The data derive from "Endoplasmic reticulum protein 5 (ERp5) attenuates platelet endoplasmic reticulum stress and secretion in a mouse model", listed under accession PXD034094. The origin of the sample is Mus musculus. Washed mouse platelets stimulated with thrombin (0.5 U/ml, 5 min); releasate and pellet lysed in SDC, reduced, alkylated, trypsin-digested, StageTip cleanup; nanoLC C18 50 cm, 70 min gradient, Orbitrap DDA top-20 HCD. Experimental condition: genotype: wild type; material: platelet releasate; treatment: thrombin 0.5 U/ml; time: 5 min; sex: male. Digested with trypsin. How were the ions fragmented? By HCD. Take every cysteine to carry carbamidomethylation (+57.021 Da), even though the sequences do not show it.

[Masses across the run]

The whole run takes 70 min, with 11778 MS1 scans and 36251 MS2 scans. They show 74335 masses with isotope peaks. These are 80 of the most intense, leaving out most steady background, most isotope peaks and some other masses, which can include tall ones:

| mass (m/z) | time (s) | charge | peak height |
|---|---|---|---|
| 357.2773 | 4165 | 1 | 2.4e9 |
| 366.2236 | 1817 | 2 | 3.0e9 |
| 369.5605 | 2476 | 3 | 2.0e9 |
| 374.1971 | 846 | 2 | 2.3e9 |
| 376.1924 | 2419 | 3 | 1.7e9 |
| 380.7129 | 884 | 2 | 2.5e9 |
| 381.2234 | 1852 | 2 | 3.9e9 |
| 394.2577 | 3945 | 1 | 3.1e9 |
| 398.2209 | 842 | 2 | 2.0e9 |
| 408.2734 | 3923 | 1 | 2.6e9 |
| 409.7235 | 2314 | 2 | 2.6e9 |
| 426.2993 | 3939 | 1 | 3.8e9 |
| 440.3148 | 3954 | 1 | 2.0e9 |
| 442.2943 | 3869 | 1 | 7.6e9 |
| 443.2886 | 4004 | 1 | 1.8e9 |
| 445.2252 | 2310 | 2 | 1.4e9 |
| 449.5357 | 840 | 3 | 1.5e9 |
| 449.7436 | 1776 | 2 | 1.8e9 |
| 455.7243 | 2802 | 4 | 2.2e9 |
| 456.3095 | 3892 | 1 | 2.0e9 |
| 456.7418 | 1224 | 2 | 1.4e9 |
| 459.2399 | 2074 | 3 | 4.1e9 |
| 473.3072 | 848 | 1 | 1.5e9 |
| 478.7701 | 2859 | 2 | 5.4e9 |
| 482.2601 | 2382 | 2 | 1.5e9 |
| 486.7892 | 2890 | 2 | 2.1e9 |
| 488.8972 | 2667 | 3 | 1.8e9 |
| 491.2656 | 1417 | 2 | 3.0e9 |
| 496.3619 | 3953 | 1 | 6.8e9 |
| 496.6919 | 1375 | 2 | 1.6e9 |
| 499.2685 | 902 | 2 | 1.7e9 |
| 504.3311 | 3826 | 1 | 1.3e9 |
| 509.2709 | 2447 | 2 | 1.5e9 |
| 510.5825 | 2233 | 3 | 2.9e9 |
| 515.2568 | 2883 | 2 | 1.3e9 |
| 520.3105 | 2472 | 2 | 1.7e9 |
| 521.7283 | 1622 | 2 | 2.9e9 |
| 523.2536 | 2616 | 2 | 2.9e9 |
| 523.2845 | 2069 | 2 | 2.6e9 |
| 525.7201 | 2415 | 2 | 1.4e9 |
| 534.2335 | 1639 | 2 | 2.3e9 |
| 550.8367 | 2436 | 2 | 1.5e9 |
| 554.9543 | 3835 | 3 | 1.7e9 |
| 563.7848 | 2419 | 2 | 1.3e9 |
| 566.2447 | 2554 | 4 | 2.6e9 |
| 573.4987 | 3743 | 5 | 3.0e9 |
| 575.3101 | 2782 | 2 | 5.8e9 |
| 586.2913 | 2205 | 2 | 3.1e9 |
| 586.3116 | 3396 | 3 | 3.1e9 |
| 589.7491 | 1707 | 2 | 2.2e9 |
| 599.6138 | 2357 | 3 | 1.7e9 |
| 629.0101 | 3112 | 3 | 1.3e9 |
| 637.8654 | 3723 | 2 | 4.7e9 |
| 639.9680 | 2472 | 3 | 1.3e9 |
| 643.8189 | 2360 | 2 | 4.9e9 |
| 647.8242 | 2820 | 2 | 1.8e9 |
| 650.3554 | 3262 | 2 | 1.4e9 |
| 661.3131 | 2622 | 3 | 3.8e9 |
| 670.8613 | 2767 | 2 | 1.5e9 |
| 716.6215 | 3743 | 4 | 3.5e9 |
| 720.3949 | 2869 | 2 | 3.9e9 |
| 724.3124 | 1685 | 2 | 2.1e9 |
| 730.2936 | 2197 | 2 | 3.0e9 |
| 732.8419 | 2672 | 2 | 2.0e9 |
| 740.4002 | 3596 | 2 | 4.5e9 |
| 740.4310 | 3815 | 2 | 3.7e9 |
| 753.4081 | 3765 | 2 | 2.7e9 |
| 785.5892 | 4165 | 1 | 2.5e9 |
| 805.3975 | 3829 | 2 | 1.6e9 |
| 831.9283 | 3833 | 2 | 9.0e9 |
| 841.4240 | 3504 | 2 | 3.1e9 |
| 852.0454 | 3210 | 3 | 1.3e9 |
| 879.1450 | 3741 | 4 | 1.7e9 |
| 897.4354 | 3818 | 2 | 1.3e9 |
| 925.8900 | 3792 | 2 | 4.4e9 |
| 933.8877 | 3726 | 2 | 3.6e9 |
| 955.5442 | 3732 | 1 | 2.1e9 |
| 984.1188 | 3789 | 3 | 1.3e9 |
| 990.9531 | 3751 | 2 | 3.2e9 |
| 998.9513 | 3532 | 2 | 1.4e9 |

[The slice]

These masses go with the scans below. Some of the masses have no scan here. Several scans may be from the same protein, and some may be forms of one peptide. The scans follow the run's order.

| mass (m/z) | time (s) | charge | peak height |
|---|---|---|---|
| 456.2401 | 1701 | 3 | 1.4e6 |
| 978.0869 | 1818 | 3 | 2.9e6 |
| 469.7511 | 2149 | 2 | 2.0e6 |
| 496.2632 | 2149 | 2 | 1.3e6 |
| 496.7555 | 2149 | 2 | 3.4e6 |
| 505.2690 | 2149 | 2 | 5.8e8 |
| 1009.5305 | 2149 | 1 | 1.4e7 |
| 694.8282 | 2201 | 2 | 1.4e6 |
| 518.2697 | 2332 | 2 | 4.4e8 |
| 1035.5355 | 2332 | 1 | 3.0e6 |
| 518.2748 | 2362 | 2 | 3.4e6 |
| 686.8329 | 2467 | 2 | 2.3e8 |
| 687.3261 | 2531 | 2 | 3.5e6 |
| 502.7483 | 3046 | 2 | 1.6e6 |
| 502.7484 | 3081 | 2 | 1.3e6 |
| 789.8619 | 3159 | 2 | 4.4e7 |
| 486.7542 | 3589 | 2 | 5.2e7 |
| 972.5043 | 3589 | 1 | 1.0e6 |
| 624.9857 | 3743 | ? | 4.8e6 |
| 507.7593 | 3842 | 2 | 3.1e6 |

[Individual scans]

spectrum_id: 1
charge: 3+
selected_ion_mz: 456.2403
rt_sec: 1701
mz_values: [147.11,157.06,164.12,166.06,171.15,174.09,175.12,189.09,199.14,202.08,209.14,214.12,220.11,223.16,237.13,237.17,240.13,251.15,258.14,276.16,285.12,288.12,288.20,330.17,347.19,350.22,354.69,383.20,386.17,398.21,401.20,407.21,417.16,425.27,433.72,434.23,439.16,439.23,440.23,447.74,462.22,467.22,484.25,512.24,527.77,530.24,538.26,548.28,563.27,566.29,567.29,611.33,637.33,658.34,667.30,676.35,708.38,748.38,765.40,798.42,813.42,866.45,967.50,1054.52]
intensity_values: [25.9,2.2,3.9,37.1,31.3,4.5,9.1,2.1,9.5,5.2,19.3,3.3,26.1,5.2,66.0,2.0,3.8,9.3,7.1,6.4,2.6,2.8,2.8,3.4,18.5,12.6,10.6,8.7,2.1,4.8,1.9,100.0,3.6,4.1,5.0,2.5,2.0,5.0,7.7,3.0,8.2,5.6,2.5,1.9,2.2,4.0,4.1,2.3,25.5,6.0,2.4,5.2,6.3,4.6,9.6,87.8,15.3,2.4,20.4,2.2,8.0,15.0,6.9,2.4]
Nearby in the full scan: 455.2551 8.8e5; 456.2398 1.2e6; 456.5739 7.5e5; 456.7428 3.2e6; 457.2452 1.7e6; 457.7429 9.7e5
What each peak is: y1 175.12, y2 288.20, y3 425.27, y5 611.33, y6 708.38, y6 2+ 354.69, y7 765.40, y7 2+ 383.20, y8 866.45, y8 2+ 433.72, y9 967.50, y9 2+ 484.25, y10 1054.52, y10 2+ 527.77, b2 199.14, b9 813.42, y7-NH3 748.38, a2 171.15
Likeliest peptide: VVNSTTGPGEHLR
Confidence in the match: 0.99
From: Thrombospondin-1 (Thbs1, P35441)
Apparently also in the isolation window: VHLTDAEK (2+, m/z 456.74): y1 147.11, b2 237.13, y2 276.16, y3 347.19, b3 350.22, y4 462.22, y5 563.27, b5 566.29, b6 637.33, y6 676.35

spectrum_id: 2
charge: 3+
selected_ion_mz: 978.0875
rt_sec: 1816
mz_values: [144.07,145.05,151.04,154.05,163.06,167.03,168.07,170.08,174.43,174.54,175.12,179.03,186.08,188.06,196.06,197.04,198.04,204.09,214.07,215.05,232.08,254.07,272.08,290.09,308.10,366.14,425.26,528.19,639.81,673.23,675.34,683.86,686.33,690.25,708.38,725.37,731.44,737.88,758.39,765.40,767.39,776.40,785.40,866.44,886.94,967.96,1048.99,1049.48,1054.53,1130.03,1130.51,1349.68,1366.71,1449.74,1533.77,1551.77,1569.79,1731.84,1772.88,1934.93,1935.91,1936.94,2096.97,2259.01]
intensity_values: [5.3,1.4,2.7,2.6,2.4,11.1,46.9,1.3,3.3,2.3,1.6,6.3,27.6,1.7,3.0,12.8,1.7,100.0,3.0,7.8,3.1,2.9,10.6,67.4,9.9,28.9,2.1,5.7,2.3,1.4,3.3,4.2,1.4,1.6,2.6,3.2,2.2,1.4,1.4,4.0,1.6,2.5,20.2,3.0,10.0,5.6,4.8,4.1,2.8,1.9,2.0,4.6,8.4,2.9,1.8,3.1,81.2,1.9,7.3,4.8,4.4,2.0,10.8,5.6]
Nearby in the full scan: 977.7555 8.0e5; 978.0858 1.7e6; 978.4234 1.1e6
What each peak is: y1 175.12, y3 425.26, y6 708.38, y7 765.40, y8 866.44, y10 1054.53, ox HexNAc fragment 144.07, ox HexNAc-2H2O 168.07, ox HexNAc-H2O 186.08, ox HexNAc 204.09, ox NeuGc-H2O 290.09, ox NeuGc 308.10, ox HexHexNAc 366.14, ox Hex2HexNAc 528.19, Y0 2+ 683.86, Y1 2+ 785.40, Y2 2+ 886.94, Y3 2+ 967.96, Y4 2+ 1048.99, Y0 1366.71, Y1 1569.79, Y2 1772.88, Y3 1934.93, Y4 2096.97, Y5 2259.01
Likeliest peptide: VVN[Glycan:HexNAc3Hex4NeuGc1]STTGPGEHLR via the M+1 peak
Confidence in the match: 0.90
From: Thrombospondin-1 (Thbs1, P35441)

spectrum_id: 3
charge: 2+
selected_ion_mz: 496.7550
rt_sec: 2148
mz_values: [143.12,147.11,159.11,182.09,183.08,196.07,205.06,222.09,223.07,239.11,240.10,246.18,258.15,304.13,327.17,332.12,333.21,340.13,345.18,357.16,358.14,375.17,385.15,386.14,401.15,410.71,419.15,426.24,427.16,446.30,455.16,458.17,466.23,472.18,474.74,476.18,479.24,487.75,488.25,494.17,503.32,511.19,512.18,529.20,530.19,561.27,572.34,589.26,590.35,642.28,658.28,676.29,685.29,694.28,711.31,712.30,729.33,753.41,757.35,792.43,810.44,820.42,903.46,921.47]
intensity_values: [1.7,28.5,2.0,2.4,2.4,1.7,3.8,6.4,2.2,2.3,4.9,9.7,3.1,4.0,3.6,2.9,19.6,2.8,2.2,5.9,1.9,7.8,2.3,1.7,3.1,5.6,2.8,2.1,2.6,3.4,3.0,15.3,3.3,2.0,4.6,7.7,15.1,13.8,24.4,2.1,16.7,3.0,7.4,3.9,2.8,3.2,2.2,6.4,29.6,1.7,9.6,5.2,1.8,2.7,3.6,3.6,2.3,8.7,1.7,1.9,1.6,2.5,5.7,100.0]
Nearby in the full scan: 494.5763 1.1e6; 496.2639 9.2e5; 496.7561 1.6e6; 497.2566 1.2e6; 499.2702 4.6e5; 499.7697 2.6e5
What each peak is: y1 147.11, y2 246.18, y3 333.21, y4 446.30, y5 503.32, y6 590.35, y7 753.41, y8 810.44, y9 921.47, b2 183.08, b3 240.10, y6-H2O 572.34, y8-H2O 792.43, y9-H2O 903.46, b3-H2O 222.09, b3-NH3 223.07, b4-H2O 385.15, b4-NH3 386.14, b5-H2O 472.18, b6-H2O 529.20, b6-NH3 530.19, b7-H2O 642.28, p-H2O 2+ 487.75, p-NH3 2+ 488.25, int. SGL 258.15, int. Q[Ammonia-loss]GY 332.12, int. SGLS 345.18, int. Q[Ammonia-loss]GYS 419.15
Likeliest peptide: AQ[Ammonia-loss]GYSGLSVK
Confidence in the match: 0.75
Close rivals: something unlisted (confidence 0.25)
From: Thrombospondin-1 (Thbs1, P35441), if the peptide is right

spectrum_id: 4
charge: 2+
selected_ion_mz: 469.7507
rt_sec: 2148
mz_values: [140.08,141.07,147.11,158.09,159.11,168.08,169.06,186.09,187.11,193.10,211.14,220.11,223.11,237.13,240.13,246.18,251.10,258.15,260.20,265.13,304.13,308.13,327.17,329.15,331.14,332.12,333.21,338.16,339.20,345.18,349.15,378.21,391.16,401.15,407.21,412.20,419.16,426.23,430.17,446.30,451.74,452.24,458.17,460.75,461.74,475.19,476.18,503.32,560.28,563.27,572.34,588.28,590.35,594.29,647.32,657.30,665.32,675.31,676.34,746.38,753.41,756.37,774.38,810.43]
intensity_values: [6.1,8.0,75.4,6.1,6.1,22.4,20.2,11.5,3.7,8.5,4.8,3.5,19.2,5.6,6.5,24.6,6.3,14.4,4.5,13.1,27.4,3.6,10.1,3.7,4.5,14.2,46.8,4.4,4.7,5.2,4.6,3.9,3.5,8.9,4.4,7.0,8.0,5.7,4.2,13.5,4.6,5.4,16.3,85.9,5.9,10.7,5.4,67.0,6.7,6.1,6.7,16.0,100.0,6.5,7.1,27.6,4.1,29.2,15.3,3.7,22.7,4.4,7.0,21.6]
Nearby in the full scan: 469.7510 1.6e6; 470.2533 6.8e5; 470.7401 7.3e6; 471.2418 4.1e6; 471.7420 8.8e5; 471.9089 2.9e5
What each peak is: y1 147.11, y2 246.18, y3 333.21, y4 446.30, y5 503.32, y6 590.35, y7 753.41, y8 810.43, b2 186.09, b3 349.15, y6-H2O 572.34, b2-H2O 168.08, b2-NH3 169.06, b3-H2O 331.14, b3-NH3 332.12, b4-NH3 419.16, b5-H2O 475.19, b6-H2O 588.28, b7-H2O 675.31, b8-H2O 774.38, a2 158.09, p-H2O 2+ 460.75, int. SV-CO 159.11, int. SV 187.11, int. YS-CO 223.11, int. SGL-H2O 240.13, int. YS 251.10, int. SGL 258.15, int. GYS 308.13, int. SGLS 345.18
Likeliest peptide: QGYSGLSVK
Confidence in the match: 0.99
From: Thrombospondin-1 (Thbs1, P35441)

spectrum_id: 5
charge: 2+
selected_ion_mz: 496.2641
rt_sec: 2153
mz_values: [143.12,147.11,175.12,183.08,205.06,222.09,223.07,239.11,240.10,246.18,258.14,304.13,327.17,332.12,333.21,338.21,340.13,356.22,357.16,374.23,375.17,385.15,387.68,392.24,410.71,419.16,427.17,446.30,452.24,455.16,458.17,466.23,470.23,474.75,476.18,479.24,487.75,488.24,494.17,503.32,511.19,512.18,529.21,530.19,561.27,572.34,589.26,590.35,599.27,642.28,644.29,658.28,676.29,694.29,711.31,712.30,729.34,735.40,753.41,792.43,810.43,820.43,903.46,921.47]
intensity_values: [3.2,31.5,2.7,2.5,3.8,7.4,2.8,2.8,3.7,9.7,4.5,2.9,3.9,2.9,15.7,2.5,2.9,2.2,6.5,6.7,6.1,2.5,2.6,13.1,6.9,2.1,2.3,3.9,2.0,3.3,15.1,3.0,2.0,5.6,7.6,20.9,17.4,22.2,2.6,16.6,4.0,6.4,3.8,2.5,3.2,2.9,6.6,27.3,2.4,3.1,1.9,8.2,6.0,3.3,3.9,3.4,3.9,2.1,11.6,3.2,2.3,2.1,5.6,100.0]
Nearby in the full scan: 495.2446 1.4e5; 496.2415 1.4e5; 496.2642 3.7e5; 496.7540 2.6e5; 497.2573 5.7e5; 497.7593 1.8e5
What each peak is: no assignments
Likeliest peptide: no reliable match

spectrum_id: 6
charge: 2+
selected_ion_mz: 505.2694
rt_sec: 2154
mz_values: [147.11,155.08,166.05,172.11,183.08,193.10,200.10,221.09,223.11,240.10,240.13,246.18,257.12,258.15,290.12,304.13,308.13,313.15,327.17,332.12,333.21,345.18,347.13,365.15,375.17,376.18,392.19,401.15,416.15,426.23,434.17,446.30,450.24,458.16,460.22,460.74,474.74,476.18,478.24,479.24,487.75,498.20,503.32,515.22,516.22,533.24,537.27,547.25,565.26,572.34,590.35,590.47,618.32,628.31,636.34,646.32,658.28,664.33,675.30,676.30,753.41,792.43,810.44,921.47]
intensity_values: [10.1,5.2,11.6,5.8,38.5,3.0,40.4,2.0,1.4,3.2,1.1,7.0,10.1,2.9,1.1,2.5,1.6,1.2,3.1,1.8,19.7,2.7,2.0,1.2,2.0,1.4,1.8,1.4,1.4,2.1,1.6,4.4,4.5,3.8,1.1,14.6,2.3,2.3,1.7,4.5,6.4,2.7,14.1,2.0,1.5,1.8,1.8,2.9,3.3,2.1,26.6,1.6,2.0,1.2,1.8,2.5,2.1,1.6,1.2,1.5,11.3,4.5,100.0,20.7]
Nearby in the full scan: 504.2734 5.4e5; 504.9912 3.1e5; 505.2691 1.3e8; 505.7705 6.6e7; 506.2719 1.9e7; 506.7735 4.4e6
Against scan 4, the neutral mass is about 71.04 Da heavier. The two peak together, so the shorter may have broken off the longer in the ion source. Shared peaks include scan 4's y1, y2, y3, y4, y5, y6, y7 and y8. Shifted by that mass: that scan's b2 to 257.12 (b3 here).
What each peak is: y1 147.11, y2 246.18, y3 333.21, y4 446.30, y5 503.32, y6 590.35, y7 753.41, y8 810.44, b2 200.10, b3 257.12, y6-H2O 572.34, y8-H2O 792.43, y9-NH3 921.47, y9-H2O 2+ 460.74, b2-NH3 183.08, b3-NH3 240.10, a2 172.11, int. GY-CO 193.10, int. GY 221.09, int. SGL-H2O 240.13, int. SGL 258.15, int. GYS-H2O 290.12, int. GYS 308.13, int. SGLS 345.18, int. GYSG 365.15
Likeliest peptide: AQGYSGLSVK
Confidence in the match: 0.99
From: Thrombospondin-1 (Thbs1, P35441)

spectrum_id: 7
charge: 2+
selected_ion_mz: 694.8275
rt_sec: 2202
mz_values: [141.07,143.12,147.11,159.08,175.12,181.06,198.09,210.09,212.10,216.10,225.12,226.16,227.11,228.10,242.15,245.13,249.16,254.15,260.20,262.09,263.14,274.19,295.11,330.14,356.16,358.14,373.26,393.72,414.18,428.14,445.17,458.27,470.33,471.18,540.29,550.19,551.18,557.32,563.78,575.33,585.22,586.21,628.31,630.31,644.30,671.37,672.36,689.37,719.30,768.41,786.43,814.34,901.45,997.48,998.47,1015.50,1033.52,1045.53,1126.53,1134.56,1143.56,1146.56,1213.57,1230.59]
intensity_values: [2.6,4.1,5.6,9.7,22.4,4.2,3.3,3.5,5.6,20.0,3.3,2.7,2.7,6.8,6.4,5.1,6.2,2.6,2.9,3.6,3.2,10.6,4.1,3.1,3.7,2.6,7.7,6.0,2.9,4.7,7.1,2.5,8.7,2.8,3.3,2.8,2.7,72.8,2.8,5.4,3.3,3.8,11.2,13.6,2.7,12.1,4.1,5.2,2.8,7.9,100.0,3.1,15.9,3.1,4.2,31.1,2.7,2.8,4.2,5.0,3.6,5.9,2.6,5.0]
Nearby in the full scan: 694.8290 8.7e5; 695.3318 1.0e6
What each peak is: y1 175.12, y2 274.19, y3 373.26, y4 575.33, y5 689.37, y6 786.43, y6 2+ 393.72, y7 901.45, y8 1015.50, y9 1143.56, y10 1230.59, b2 159.08, b8 814.34, y4-H2O 557.32, y8-H2O 997.48, y8-NH3 998.47, y9-NH3 1126.53, y10-NH3 1213.57, b2-H2O 141.07, b3-H2O 228.10, b4-H2O 356.16, b5-NH3 471.18, b6-NH3 586.21, int. SQ-H2O 198.09, int. PN 212.10, int. SQ 216.10, int. SQN 330.14, int. QND 358.14, int. PNW[Oxidation] 414.18, int. SQND 445.17
Likeliest peptide: GTSQNDPNW[Oxidation]VVR
Confidence in the match: 0.90
From: Thrombospondin-1 (Thbs1, P35441)

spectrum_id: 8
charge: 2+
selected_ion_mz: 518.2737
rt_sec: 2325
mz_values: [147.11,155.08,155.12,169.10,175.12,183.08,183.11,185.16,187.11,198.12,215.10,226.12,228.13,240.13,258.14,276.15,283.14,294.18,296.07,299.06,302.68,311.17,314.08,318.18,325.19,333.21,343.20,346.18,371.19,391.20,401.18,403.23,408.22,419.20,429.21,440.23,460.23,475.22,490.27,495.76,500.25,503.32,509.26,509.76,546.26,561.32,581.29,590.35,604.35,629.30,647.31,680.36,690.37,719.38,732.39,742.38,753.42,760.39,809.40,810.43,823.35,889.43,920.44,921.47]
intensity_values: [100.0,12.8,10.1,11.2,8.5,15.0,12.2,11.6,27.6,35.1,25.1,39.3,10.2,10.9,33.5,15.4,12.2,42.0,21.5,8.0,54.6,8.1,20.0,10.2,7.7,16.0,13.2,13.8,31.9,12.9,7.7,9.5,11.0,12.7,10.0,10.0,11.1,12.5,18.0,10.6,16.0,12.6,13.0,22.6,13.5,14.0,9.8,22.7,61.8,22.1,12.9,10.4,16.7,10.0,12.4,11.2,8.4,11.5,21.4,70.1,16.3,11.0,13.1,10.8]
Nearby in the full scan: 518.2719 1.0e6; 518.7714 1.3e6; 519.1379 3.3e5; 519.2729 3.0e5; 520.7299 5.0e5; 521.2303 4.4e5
Relative to scan 6, the neutral mass is about 26.01 Da heavier. Shared peaks include scan 6's y1, y3, y5, y6, y7 and y8. Shifted by that mass: scan 6's b2 to 226.12, b3 to 283.14.
What each peak is: y1 147.11, y3 333.21, y5 503.32, y6 590.35, y7 753.42, y8 810.43, b2 226.12, b3 283.14, y9-NH3 921.47, a2 198.12, p-NH3 2+ 509.76, int. SGL-H2O 240.13, int. SGL 258.14
Likeliest peptide: [Delta:H(2)C(2)]-AQGYSGLSVK
Confidence in the match: 0.85
Close rivals: something unlisted (confidence 0.15)
From: Thrombospondin-1 (Thbs1, P35441)

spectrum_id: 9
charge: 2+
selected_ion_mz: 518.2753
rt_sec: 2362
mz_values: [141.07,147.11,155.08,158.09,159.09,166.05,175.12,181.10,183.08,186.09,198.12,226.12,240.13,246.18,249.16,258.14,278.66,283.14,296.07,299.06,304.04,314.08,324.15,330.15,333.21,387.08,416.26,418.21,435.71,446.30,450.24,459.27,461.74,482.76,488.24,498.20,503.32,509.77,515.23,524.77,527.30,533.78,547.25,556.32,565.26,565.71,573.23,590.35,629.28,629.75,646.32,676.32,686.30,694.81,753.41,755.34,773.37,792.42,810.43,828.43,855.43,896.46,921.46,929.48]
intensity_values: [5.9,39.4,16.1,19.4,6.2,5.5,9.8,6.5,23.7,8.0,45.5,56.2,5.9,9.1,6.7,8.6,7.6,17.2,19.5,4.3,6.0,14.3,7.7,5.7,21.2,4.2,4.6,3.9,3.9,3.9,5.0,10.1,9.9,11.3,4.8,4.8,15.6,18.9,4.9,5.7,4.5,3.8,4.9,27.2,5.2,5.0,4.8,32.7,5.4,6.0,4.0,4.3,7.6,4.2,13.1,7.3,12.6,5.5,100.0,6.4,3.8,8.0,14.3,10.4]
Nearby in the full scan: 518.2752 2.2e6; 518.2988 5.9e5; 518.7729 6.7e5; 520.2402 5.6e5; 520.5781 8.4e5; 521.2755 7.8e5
The same precursor as scan 8. Recurring here: scan 8's b2, b3, y1, y3, y5, y6, y7 and y8.
What each peak is: y1 147.11, y2 246.18, y3 333.21, y4 446.30, y5 503.32, y6 590.35, y7 753.41, y8 810.43, b2 226.12, b3 283.14, y8-H2O 792.42, y9-NH3 921.46, b5-H2O 515.23, b6-NH3 573.23, a2 198.12, p-NH3 2+ 509.77, int. QG-CO 158.09, int. QG 186.09, int. SGL-H2O 240.13, int. SGL 258.14
Likeliest peptide: [Delta:H(2)C(2)]-AQGYSGLSVK
Confidence in the match: 0.85
Close rivals: something unlisted (confidence 0.15)
From: Thrombospondin-1 (Thbs1, P35441)

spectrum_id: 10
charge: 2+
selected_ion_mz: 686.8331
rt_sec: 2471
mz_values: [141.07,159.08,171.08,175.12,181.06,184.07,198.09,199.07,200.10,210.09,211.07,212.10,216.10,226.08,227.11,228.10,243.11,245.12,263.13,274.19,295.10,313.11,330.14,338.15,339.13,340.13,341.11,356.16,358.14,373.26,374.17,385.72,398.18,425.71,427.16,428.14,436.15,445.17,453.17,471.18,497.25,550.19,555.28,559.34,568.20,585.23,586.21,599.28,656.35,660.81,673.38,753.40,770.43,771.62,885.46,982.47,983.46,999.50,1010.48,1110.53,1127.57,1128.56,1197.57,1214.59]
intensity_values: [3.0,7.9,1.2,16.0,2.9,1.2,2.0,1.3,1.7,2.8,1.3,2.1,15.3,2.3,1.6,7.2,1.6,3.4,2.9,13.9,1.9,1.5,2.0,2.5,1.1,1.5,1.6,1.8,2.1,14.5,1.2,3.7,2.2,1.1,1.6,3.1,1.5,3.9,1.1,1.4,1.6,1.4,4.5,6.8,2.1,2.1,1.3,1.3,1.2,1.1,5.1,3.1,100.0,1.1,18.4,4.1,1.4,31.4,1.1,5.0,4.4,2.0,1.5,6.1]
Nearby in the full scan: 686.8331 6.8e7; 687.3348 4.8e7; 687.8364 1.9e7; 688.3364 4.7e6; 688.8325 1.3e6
Relative to scan 7, this peptide measures about 15.99 Da lighter. The peaks in common include scan 7's b2, y1, y2 and y3. Shifted by that mass, divided by the ion's charge: that scan's y4 to 559.34, y5 to 673.38, y6 to 770.43, y6 2+ to 385.72, y7 to 885.46.
What each peak is: y1 175.12, y2 274.19, y3 373.26, y4 559.34, y5 673.38, y6 770.43, y6 2+ 385.72, y7 885.46, y8 999.50, y9 1127.57, y10 1214.59, b2 159.08, b4 374.17, y5-NH3 656.35, y6-NH3 753.40, y8-NH3 982.47, y9-NH3 1110.53, y9-H2O 2+ 555.28, y10-NH3 1197.57, b2-H2O 141.07, b3-H2O 228.10, b4-H2O 356.16, b5-NH3 471.18, b6-H2O 585.23, b6-NH3 586.21, int. SQ-H2O 198.09, int. PN 212.10, int. SQ 216.10, int. QN 243.11, int. SQN 330.14, int. QND 358.14, int. PNW 398.18, int. SQND 445.17, int. PNWV 497.25
Likeliest peptide: GTSQNDPNWVVR
Confidence in the match: 0.99
From: Thrombospondin-1 (Thbs1, P35441)

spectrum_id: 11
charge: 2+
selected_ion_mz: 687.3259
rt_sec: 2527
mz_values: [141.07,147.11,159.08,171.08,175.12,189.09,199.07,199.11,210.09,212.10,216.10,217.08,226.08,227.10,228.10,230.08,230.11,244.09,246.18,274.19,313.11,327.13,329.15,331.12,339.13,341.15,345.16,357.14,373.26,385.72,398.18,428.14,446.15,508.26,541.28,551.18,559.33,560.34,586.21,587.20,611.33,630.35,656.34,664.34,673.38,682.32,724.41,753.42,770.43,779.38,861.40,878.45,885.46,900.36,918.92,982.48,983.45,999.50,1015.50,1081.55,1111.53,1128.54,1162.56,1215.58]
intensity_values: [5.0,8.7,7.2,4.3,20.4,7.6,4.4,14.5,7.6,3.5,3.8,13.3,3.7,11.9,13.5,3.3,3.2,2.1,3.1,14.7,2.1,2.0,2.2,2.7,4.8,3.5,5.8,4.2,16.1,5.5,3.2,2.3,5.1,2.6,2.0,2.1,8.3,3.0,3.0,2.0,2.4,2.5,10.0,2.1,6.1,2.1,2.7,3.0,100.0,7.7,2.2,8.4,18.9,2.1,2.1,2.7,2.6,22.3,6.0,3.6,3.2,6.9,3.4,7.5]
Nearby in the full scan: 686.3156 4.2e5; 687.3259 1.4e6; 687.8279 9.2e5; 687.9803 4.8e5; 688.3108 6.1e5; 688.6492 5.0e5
Against scan 10, the neutral mass is about 0.99 Da heavier. The peaks in common include scan 10's y2, y3, y4, y5, y6, y6 2+, y7 and y8. Shifted by that mass: that scan's y9 to 1128.54, y10 to 1215.58.
What each peak is: y1 175.12, y2 274.19, y3 373.26, y4 559.33, y5 673.38, y6 770.43, y6 2+ 385.72, y7 885.46, y8 999.50, y9 1128.54, y10 1215.58, b2 159.08, y8-NH3 982.48, b2-H2O 141.07, b3-H2O 228.10, b4-H2O 357.14, b6-H2O 586.21, b6-NH3 587.20, int. TS-H2O 171.08, int. TS 189.09, int. SQ[Deamidated]-H2O 199.07, int. PN 212.10, int. Q[Deamidated]N-CO 216.10, int. SQ[Deamidated] 217.08, int. ND 230.08, int. Q[Deamidated]N 244.09, int. SQ[Deamidated]N-H2O 313.11, int. NDP 327.13, int. SQ[Deamidated]N 331.12, int. PNW 398.18, int. SQ[Deamidated]ND 446.15
Likeliest peptide: GTSQ[Deamidated]NDPNWVVR
Confidence in the match: 0.99
From: Thrombospondin-1 (Thbs1, P35441)

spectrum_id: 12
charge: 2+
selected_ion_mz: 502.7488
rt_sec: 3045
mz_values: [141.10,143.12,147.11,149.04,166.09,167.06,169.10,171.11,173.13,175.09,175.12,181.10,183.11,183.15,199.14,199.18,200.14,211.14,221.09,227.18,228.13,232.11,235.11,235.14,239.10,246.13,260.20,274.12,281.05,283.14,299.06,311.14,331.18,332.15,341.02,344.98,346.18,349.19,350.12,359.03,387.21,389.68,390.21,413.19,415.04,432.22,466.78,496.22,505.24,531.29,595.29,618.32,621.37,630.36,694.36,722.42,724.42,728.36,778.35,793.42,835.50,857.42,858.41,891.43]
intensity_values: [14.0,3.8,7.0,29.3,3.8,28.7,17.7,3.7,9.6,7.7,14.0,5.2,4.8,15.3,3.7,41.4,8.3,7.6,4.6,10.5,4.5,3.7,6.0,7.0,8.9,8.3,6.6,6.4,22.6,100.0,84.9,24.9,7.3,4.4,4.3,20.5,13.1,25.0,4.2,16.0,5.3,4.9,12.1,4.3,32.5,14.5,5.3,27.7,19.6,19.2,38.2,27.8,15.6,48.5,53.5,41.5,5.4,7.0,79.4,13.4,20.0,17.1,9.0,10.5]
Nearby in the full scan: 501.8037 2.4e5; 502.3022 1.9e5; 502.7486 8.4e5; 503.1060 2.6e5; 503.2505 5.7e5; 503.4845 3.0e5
What each peak is: y1 147.11, y2 349.19, y3 496.22, y4 595.29, y5 694.36, y6 857.42, b2 311.14, y3-CH4SO 432.22, y4-CH4SO 531.29, y5-CH4SO 630.36, y6-CH4SO 793.42, a2 283.14, int. VVM[Oxidation] 346.18
Likeliest peptide: FYVVM[Oxidation]W[Oxidation]K
Confidence in the match: 0.90
From: Thrombospondin-1 (Thbs1, P35441) (or a close relative)

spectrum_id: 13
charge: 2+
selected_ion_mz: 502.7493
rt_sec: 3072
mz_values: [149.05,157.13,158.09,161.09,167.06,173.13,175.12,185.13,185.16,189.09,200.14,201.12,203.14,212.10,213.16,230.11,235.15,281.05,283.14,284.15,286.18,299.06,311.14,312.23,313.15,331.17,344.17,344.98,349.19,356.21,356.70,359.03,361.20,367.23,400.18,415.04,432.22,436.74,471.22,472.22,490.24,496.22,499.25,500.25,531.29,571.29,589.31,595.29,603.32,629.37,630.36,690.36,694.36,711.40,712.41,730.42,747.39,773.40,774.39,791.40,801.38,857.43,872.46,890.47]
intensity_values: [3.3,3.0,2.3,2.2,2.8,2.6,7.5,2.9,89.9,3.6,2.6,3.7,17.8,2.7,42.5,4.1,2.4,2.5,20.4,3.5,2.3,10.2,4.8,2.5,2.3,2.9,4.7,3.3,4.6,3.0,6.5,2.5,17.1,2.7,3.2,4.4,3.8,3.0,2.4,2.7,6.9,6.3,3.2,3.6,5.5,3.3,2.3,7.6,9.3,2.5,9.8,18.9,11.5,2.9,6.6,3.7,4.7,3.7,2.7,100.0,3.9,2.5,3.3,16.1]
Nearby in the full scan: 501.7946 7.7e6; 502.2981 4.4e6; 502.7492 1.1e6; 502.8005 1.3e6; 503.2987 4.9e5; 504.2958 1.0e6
What each peak is: y2 349.19, y3 496.22, y4 595.29, y5 694.36, y6 857.43, b2 311.14, y2-H2O 331.17, y3-CH4SO 432.22, y5-CH4SO 630.36, a2 283.14
Likeliest peptide: FYVVM[Oxidation]W[Oxidation]K
Confidence in the match: 0.40
Close rivals: something unlisted (confidence 0.60)
From: Thrombospondin-1 (Thbs1, P35441) (or a close relative), if the peptide is right

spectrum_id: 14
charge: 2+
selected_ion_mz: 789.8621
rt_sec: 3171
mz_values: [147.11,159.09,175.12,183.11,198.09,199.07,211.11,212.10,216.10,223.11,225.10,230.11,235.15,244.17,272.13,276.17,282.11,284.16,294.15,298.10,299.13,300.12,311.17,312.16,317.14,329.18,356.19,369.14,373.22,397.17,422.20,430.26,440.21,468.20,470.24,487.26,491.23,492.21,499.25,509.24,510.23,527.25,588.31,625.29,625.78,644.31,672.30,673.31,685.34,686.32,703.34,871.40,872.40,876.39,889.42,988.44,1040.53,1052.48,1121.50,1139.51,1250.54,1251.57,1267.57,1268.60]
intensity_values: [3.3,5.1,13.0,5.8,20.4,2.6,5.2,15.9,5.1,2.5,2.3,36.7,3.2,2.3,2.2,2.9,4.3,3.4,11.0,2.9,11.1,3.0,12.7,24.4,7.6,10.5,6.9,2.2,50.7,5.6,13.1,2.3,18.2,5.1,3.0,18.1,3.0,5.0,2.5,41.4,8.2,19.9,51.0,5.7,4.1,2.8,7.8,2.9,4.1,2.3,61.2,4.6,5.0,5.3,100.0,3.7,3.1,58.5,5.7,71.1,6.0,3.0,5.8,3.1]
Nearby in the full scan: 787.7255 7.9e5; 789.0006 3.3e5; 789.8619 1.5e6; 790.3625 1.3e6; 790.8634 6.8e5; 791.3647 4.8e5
What each peak is: y1 175.12, y2 276.17, y3 373.22, y4 487.26, y5 588.31, y6 703.34, y7 889.42, y8 1052.48, y9 1139.51, y10 1267.57, b2 211.11, b3 312.16, b4 440.21, b5 527.25, b7 876.39, y3-NH3 356.19, y4-NH3 470.24, y7-H2O 871.40, y7-NH3 872.40, y9-H2O 1121.50, y10-NH3 1250.54, y10-H2O 2+ 625.29, y10-NH3 2+ 625.78, b3-H2O 294.15, b4-H2O 422.20, b5-H2O 509.24, b6-H2O 672.30, a2 183.11, a3 284.16, a5 499.25, int. QS-H2O 198.09, int. NP 212.10, int. QS 216.10, int. TQ 230.11, int. TQS-H2O 299.13, int. VTQ-H2O 311.17, int. TQS 317.14, int. VTQ 329.18, immonium W 159.09
Likeliest peptide: [Gln->pyro-Glu]-QVTQSYWDTNPTR
Confidence in the match: 0.99
From: Thrombospondin-1 (Thbs1, P35441)

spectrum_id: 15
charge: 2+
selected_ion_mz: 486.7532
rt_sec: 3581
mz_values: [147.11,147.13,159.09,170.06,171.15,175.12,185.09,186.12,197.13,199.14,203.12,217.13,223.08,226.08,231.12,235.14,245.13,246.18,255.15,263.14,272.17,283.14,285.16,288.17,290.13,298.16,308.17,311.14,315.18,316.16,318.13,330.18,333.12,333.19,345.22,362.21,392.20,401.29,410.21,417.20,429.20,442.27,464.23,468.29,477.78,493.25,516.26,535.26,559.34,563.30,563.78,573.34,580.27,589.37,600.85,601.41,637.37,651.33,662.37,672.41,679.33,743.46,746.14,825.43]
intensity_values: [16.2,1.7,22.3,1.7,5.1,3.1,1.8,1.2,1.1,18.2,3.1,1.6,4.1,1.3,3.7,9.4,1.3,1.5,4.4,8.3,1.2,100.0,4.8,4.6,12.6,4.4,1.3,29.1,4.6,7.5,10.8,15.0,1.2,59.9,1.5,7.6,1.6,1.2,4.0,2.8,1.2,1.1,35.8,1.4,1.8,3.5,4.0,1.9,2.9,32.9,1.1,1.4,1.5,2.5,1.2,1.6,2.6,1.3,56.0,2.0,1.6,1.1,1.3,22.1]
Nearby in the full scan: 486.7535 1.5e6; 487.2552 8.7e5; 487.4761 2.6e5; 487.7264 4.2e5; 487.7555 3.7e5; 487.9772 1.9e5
Compared with scan 12, the neutral mass is about 31.99 Da lighter. Recurring here: scan 12's b2 and y1. Moved by the same mass: that scan's y3 to 464.23, y4 to 563.30, y5 to 662.37, y6 to 825.43.
What each peak is: y1 147.11, y2 333.19, y3 464.23, y4 563.30, y5 662.37, y6 825.43, b2 311.14, b3 410.21, y2-H2O 315.18, y2-NH3 316.16, b3-H2O 392.20, a2 283.14, int. VV-CO 171.15, int. VV 199.14, int. VM-CO 203.12, int. VM 231.12, int. YV-CO 235.14, int. YV 263.14, int. MW-CO 290.13, int. MW 318.13, int. VVM 330.18, int. YVV 362.21, int. VMW 417.20, int. YVVM 493.25, int. VVMW 516.26, immonium W 159.09
Likeliest peptide: FYVVMWK
Confidence in the match: 0.99
From: Thrombospondin-1 (Thbs1, P35441) (or a close relative)

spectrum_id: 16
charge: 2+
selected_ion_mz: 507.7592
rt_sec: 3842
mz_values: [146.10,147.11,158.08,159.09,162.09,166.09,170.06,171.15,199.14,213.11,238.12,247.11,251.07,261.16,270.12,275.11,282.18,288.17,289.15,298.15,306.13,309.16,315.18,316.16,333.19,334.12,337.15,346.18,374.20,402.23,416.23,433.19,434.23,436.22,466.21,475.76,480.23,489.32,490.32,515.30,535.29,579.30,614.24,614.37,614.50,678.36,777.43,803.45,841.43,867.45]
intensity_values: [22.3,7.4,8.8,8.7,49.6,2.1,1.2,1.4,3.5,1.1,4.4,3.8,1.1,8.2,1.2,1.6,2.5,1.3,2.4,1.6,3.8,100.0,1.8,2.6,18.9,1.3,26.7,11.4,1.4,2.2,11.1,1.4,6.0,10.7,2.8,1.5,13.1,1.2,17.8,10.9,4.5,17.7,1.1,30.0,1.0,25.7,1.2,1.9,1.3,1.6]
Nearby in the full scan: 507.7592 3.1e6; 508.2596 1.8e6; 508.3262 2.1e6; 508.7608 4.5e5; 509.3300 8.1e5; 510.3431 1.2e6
What each peak is: y1 147.11, y2 333.19, y3 480.23, y4 579.30, y5 678.36, y6 841.43, b2 337.15, b3 436.22, b4 535.29, y2-H2O 315.18, y2-NH3 316.16, y3-CH4SO 416.23, y4-CH4SO 515.30, y5-CH4SO 614.37, y6-CH4SO 777.43, a1 146.10, a2 309.16, p-CH4SO 2+ 475.76, int. VV-CO 171.15, int. VV 199.14, int. VM[Oxidation] 247.11, int. M[Oxidation]W-CO 306.13, int. M[Oxidation]W 334.12, int. VVM[Oxidation] 346.18, int. VM[Oxidation]W 433.19, immonium W 159.09
Likeliest peptide: [Delta:H(2)C(2)]-FYVVM[Oxidation]WK
Confidence in the match: 0.85
Close rivals: something unlisted (confidence 0.15)
From: Thrombospondin-1 (Thbs1, P35441) (or a close relative)

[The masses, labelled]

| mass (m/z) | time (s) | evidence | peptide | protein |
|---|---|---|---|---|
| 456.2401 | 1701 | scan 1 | VVNSTTGPGEHLR | Thbs1 |
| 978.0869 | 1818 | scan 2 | VVN[Glycan:HexNAc3Hex4NeuGc1]STTGPGEHLR via the M+1 peak | Thbs1 |
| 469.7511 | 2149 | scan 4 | QGYSGLSVK | Thbs1 |
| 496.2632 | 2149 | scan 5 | unassigned | - |
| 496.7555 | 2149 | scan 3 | AQ[Ammonia-loss]GYSGLSVK (uncertain) | Thbs1, if the peptide is right |
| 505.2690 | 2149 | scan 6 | AQGYSGLSVK | Thbs1 |
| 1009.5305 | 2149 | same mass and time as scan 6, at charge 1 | AQGYSGLSVK | Thbs1 |
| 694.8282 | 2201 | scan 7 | GTSQNDPNW[Oxidation]VVR | Thbs1 |
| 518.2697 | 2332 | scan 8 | [Delta:H(2)C(2)]-AQGYSGLSVK | Thbs1 |
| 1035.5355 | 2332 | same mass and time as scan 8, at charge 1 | [Delta:H(2)C(2)]-AQGYSGLSVK | Thbs1 |
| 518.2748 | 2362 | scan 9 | [Delta:H(2)C(2)]-AQGYSGLSVK | Thbs1 |
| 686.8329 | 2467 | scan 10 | GTSQNDPNWVVR | Thbs1 |
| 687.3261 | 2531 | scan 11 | GTSQ[Deamidated]NDPNWVVR | Thbs1 |
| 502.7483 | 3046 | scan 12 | FYVVM[Oxidation]W[Oxidation]K | Thbs1 (or a close relative) |
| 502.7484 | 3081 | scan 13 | FYVVM[Oxidation]W[Oxidation]K (only a guess) | Thbs1 (or a close relative), if the peptide is right |
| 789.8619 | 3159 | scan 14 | [Gln->pyro-Glu]-QVTQSYWDTNPTR | Thbs1 |
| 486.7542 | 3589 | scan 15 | FYVVMWK | Thbs1 (or a close relative) |
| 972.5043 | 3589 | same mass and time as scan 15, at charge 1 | FYVVMWK | Thbs1 (or a close relative) |
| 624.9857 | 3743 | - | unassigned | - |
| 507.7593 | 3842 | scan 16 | [Delta:H(2)C(2)]-FYVVM[Oxidation]WK | Thbs1 (or a close relative) |

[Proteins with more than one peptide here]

- Scans 1, 2, 4, 6, 7, 8, 9, 10, 11, 12, 14, 15 and 16: 6 peptides of Thrombospondin-1 (Thbs1, P35441). These scans cover residues 969-980 and 1035-1077 of its 1170 residues. 1 of the peptides could also come from a close relative. Scans 3 and 13 may belong here too.